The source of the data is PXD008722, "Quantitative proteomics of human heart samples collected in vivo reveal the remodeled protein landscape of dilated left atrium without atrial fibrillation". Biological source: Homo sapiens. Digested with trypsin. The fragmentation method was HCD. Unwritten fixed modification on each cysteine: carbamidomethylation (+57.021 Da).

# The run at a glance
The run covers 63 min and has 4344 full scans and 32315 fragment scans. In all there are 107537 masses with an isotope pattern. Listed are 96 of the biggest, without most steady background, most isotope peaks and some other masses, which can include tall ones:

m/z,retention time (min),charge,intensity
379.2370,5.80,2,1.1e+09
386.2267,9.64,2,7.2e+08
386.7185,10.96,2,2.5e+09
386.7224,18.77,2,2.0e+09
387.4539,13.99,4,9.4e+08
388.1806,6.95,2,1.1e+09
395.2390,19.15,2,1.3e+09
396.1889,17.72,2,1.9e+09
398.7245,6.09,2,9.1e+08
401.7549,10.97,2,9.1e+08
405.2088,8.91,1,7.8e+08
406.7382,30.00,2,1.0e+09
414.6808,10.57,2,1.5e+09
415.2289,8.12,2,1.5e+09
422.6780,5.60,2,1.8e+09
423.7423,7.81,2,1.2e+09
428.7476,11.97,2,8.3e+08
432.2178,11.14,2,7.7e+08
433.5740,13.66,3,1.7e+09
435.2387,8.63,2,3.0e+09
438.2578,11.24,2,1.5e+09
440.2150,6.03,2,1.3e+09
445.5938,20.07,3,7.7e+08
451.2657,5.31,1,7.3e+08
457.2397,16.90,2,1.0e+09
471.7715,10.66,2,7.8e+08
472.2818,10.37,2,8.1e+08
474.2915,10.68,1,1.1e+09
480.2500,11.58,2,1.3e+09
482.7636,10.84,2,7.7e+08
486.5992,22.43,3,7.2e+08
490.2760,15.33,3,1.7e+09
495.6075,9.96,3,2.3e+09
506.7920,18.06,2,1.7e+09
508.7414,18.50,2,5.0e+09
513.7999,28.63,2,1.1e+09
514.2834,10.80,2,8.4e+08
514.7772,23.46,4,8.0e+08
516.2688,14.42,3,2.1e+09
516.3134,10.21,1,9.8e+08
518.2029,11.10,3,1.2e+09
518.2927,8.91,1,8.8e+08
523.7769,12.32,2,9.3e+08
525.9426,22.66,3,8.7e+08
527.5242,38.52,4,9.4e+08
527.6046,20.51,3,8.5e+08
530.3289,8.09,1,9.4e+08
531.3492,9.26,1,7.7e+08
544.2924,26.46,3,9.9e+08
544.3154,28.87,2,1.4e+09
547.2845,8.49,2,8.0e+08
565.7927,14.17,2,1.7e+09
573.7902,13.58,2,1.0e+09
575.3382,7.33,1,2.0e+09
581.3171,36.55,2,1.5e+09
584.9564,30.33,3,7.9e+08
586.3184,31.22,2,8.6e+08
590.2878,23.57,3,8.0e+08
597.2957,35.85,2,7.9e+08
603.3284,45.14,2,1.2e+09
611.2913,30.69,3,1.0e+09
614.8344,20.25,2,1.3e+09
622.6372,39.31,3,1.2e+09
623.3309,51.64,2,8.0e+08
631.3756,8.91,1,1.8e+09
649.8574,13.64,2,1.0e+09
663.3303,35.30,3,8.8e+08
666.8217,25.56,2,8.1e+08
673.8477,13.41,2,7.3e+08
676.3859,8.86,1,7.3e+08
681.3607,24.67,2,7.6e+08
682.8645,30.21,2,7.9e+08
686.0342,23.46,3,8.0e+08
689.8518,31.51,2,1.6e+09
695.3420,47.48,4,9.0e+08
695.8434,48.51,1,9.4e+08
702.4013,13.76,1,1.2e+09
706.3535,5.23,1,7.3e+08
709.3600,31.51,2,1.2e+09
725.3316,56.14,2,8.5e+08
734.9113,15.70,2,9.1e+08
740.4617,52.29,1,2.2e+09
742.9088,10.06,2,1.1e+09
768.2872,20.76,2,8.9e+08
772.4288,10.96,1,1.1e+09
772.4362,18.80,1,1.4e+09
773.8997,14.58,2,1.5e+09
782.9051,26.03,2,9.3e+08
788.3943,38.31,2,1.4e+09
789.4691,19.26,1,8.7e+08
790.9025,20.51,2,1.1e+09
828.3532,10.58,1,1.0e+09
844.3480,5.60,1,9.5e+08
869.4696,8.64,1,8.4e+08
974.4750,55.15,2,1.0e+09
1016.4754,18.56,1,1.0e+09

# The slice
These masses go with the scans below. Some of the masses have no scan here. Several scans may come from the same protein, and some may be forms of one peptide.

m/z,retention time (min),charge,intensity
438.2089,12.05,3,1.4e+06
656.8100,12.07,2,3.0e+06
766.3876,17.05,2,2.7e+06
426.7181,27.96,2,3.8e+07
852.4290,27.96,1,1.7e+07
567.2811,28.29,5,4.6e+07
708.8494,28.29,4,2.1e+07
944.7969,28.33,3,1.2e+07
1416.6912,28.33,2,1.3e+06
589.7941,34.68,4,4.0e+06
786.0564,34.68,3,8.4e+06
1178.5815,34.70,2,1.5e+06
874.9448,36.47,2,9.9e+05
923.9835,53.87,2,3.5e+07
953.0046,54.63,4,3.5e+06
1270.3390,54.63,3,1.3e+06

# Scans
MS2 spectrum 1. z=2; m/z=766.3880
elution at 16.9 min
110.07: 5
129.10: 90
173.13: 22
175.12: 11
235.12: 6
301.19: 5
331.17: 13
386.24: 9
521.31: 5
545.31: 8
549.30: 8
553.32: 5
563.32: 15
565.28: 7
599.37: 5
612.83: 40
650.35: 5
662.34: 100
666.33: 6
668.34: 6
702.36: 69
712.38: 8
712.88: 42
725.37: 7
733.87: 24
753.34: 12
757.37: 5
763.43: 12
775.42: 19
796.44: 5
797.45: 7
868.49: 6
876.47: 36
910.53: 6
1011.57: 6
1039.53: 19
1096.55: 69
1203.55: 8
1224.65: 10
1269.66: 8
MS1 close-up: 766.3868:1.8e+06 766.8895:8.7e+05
Fragment annotation: 110.07 = imm. H, 173.13 = a2, 175.12 = y1, 386.24 = b4, 521.31 = a5, 549.30 = b5, 650.35 = b6, 666.33 = y11^2, 757.37 = prec-H2O^2, 763.43 = b7, 1203.55 = y10
Rank 1: SIKGYTLP(ox)PHCSR
Estimated probability: 0.30
Alternatives: SIKGYTLPP(ox)HCSR, probability 0.30; SIKGYTLPPH(ox)CSR, probability 0.10; anything else, probability 0.30
Too few site-determining ions to place the modification firmly.
Protein: Creatine kinase M-type (CKM, P06732), if the peptide is right

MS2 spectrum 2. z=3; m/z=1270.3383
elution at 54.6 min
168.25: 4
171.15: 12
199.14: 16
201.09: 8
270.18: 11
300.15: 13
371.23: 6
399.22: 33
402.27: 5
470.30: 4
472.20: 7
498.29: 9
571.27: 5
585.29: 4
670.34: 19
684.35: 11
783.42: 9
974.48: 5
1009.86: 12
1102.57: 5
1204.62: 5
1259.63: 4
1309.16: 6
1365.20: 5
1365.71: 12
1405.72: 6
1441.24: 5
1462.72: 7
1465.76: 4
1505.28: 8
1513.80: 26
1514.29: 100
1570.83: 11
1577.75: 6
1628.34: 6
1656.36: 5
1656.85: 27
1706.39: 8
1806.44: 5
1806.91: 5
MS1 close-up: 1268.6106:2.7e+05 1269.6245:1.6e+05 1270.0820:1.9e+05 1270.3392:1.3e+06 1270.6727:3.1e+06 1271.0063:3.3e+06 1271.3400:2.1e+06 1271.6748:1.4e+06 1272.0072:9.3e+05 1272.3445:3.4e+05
Fragment annotation: 171.15 = a2, 199.14 = b2, 201.09 = int(AE), 270.18 = b3, 300.15 = int(VAE), 371.23 = a4, 399.22 = b4, 402.27 = y4, 470.30 = a5, 498.29 = b5, 670.34 = b7, 783.42 = b8, 974.48 = y9, 1102.57 = y10, 1365.20 = y24^2, 1365.71 = y24^2 isotope, 1405.72 = y25-H2O^2, 1462.72 = y13, 1505.28 = y27-NH3^2, 1513.80 = y27^2, 1577.75 = y14, 1656.36 = y30^2
Rank 1: VVAEVGDIPTVLVQNKIDLLDDSCIKNEEAEALAK
Estimated probability: 0.90
Protein: Ras-related protein Rab-23 (RAB23, Q9ULC3)

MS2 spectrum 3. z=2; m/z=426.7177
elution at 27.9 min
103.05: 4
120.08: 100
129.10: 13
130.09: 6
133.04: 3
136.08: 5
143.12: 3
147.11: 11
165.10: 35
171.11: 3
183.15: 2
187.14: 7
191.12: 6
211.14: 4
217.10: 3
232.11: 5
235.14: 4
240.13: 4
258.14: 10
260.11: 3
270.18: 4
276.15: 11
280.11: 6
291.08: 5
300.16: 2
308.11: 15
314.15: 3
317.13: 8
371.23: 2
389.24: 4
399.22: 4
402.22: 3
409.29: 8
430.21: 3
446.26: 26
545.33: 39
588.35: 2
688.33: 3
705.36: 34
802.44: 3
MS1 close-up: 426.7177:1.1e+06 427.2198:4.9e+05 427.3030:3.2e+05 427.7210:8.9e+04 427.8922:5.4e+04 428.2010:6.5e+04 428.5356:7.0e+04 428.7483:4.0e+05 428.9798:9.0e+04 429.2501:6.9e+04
Fragment annotation: 120.08 = imm. F, 129.10 = y1-H2O, 130.09 = y1-NH3, 133.04 = imm. C(cam), 143.12 = int(GL-CO), 147.11 = y1, 171.11 = int(GL), 232.11 = int(CV-CO), 258.14 = y2-H2O, 260.11 = int(CV), 270.18 = int(VGL), 276.15 = y2, 280.11 = a2, 300.16 = int(GLQ(deam)), 308.11 = b2, 317.13 = int(CVG), 371.23 = y3-H2O, 389.24 = y3, 399.22 = int(VGLQ(deam)), 430.21 = int(CVGL), 446.26 = y4, 545.33 = y5, 688.33 = y6-NH3, 705.36 = y6
Rank 1: FCVGLQ(deam)K
Estimated probability: 0.99
Protein: Creatine kinase M-type (CKM, P06732)

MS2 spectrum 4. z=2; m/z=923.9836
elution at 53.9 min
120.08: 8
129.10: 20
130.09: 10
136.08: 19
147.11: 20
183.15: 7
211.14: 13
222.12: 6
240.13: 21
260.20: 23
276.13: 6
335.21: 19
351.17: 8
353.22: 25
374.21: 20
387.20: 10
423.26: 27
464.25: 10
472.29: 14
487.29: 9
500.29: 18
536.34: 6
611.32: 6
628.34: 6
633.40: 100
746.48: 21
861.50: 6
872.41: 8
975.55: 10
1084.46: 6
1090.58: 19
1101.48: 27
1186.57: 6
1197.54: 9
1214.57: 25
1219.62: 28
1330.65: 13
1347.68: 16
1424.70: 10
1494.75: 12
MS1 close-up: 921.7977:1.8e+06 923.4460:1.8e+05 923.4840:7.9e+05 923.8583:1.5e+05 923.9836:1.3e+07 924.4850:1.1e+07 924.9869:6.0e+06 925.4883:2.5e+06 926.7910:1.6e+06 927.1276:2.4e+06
Fragment annotation: 120.08 = imm. F, 129.10 = y1-H2O, 130.09 = y1-NH3, 136.08 = imm. Y, 147.11 = y1, 183.15 = int(IP-CO), 211.14 = int(IP), 222.12 = b2-H2O, 240.13 = b2, 260.20 = y2, 276.13 = int(FQ), 335.21 = b3-H2O, 353.22 = b3, 374.21 = int(PLY), 423.26 = y3, 472.29 = a4, 487.29 = int(IPLY), 500.29 = b4, 536.34 = y4, 611.32 = b5-NH3, 628.34 = b5, 633.40 = y5, 746.48 = y6, 861.50 = y7, 872.41 = b7, 975.55 = y8, 1084.46 = b9-NH3, 1090.58 = y9, 1101.48 = b9, 1186.57 = a10, 1197.54 = b10-NH3, 1214.57 = b10, 1219.62 = y10, 1330.65 = y11-NH3, 1347.68 = y11, 1424.70 = b12, 1494.75 = y12
Rank 1: (pyro)-QKLFQEDNDIPLYLK
Estimated probability: 0.99
Protein: Cytochrome c oxidase subunit 7A1, mitochondrial (COX7A1, P24310)

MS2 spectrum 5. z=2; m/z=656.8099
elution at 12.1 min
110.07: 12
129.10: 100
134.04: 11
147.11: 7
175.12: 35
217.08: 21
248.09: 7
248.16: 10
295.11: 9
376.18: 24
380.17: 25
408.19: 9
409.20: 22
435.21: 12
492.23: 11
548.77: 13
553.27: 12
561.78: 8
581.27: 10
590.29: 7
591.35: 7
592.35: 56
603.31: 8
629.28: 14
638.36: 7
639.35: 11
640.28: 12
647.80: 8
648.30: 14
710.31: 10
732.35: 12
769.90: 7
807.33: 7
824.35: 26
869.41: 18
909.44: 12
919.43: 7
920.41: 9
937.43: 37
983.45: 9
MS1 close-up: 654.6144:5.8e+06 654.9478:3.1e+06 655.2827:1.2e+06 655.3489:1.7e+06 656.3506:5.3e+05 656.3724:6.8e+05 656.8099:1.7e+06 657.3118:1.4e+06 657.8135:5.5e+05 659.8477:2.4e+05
Fragment annotation: 110.07 = imm. H, 134.04 = y1, 217.08 = b2, 248.09 = y3, 376.18 = y4, 435.21 = y8^2, 492.23 = y9^2, 548.77 = y10^2, 553.27 = b10-NH3^2, 561.78 = b10^2, 581.27 = b5, 590.29 = b11^2, 603.31 = y6, 647.80 = prec-H2O^2, 648.30 = prec-NH3^2, 710.31 = b6, 732.35 = y7, 807.33 = b7-NH3, 824.35 = b7, 869.41 = y8, 909.44 = a8, 919.43 = b8-H2O, 920.41 = b8-NH3, 937.43 = b8, 983.45 = y9
Rank 1: TDLNHENLKGGD
Estimated probability: 0.99
Protein: Creatine kinase M-type (CKM, P06732)

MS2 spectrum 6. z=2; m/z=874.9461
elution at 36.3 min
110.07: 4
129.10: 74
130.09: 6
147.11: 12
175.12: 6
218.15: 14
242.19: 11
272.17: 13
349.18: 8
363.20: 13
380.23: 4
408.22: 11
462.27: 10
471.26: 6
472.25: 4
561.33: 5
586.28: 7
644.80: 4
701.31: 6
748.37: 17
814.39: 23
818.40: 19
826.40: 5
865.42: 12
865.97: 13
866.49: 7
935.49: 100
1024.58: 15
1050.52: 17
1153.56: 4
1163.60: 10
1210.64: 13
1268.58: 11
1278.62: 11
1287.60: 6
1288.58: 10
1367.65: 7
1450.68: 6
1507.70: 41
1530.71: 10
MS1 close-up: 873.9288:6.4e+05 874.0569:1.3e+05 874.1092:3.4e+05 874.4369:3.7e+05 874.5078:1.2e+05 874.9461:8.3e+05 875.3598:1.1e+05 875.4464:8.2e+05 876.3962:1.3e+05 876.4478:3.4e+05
Fragment annotation: 175.12 = y1, 242.19 = b2, 349.18 = y3, 462.27 = y4, 471.26 = b5, 561.33 = y5, 586.28 = b6, 814.39 = b8, 818.40 = y15^2, 935.49 = y8, 1050.52 = y9, 1163.60 = y10, 1278.62 = y11, 1450.68 = y13, 1507.70 = y14
Rank 1: LKGGDDLDPNYVLSSR
Estimated probability: 0.99
Protein: Creatine kinase M-type (CKM, P06732)

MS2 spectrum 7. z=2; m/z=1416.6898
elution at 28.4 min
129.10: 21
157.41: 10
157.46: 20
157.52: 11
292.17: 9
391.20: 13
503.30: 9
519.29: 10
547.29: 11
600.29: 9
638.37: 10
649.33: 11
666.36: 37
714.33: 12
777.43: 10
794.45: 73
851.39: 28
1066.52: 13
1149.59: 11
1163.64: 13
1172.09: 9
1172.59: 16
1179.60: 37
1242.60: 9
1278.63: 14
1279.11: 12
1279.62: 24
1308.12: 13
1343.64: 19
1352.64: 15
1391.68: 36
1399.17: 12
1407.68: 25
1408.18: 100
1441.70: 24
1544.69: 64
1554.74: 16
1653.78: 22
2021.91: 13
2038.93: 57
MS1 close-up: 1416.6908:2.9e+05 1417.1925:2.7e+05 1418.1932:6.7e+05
Fragment annotation: 129.10 = y1-H2O, 292.17 = int(YK), 391.20 = int(LNY), 503.30 = b4, 519.29 = int(KLNY), 600.29 = y5, 638.37 = a5, 649.33 = b5-NH3, 666.36 = b5, 714.33 = y6, 777.43 = b6-NH3, 794.45 = b6, 851.39 = y7, 1066.52 = y9, 1149.59 = b9, 1179.60 = y10, 1242.60 = b20^2, 1278.63 = b10, 1279.11 = y21^2, 1279.62 = y21^2 isotope, 1308.12 = b21^2, 1343.64 = b22^2, 1391.68 = y12, 1407.68 = prec-H2O^2, 1408.18 = prec-NH3^2, 1441.70 = b11, 1554.74 = y13, 1653.78 = b13, 2021.91 = y17-NH3, 2038.93 = y17
Rank 1: FKLNYKPEEEYPDLSKHNNHMAK
Estimated probability: 0.95
Protein: Creatine kinase M-type (CKM, P06732)

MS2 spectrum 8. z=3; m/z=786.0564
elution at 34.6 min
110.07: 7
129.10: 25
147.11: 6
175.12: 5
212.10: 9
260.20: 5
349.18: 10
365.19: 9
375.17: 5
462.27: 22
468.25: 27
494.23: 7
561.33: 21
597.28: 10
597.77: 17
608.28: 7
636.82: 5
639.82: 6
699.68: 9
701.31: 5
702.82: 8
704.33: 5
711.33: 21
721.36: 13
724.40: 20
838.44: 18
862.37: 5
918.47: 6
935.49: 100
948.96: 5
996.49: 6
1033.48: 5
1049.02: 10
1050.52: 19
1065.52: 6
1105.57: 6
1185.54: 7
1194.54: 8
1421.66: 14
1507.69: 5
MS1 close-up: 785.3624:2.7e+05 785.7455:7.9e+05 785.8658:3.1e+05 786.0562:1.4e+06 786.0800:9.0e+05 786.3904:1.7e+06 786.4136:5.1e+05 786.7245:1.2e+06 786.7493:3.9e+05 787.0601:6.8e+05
Against scan 6, this peptide measures about 607.27 Da heavier. Recurring here: that scan's y1, y3, y4, y5, y8, y9 and y14. Shifted by that mass: that scan's b8 to 1421.66 (b13 here).
Fragment annotation: 110.07 = imm. H, 175.12 = y1, 212.10 = int(PN), 349.18 = y3, 365.19 = b3, 375.17 = int(PNY), 462.27 = y4, 468.25 = y8^2, 494.23 = b4, 561.33 = y5, 597.28 = b11^2, 608.28 = b5, 639.82 = y11^2, 702.82 = b13-NH3^2, 704.33 = b6-NH3, 711.33 = b13^2, 721.36 = b6, 724.40 = y6, 838.44 = y7, 918.47 = y8-NH3, 935.49 = y8, 996.49 = y18^2, 1050.52 = y9, 1421.66 = b13, 1507.69 = y14
Rank 1: LNHENLKGGDDLDPNYVLSSR
Estimated probability: 0.99
Protein: Creatine kinase M-type (CKM, P06732)

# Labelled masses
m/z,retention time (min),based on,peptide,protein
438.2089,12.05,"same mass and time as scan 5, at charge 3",TDLNHENLKGGD,CKM
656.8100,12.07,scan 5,TDLNHENLKGGD,CKM
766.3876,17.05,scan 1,SIKGYTLP(ox)PHCSR (only a guess),"CKM, if the peptide is right"
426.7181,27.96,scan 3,FCVGLQ(deam)K,CKM
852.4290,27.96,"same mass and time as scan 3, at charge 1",FCVGLQ(deam)K,CKM
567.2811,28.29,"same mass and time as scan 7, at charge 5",FKLNYKPEEEYPDLSKHNNHMAK,CKM
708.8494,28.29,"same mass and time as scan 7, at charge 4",FKLNYKPEEEYPDLSKHNNHMAK,CKM
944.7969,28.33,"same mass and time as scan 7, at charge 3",FKLNYKPEEEYPDLSKHNNHMAK,CKM
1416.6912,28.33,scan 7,FKLNYKPEEEYPDLSKHNNHMAK,CKM
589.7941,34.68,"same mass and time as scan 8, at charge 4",LNHENLKGGDDLDPNYVLSSR,CKM
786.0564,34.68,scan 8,LNHENLKGGDDLDPNYVLSSR,CKM
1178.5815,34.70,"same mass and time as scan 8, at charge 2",LNHENLKGGDDLDPNYVLSSR,CKM
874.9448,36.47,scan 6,LKGGDDLDPNYVLSSR,CKM
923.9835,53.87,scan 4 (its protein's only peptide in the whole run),(pyro)-QKLFQEDNDIPLYLK,COX7A1 (rests on one peptide)
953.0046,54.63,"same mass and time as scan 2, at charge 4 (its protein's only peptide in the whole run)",VVAEVGDIPTVLVQNKIDLLDDSCIKNEEAEALAK,RAB23 (rests on one peptide)
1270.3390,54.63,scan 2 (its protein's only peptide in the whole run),VVAEVGDIPTVLVQNKIDLLDDSCIKNEEAEALAK,RAB23 (rests on one peptide)

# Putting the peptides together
- Scans 3, 5, 6, 7 and 8: 5 peptides of Creatine kinase M-type (CKM, P06732). These scans cover residues 10-32, 108-130 and 253-259 of its 381 residues. Scan 1 may belong here too.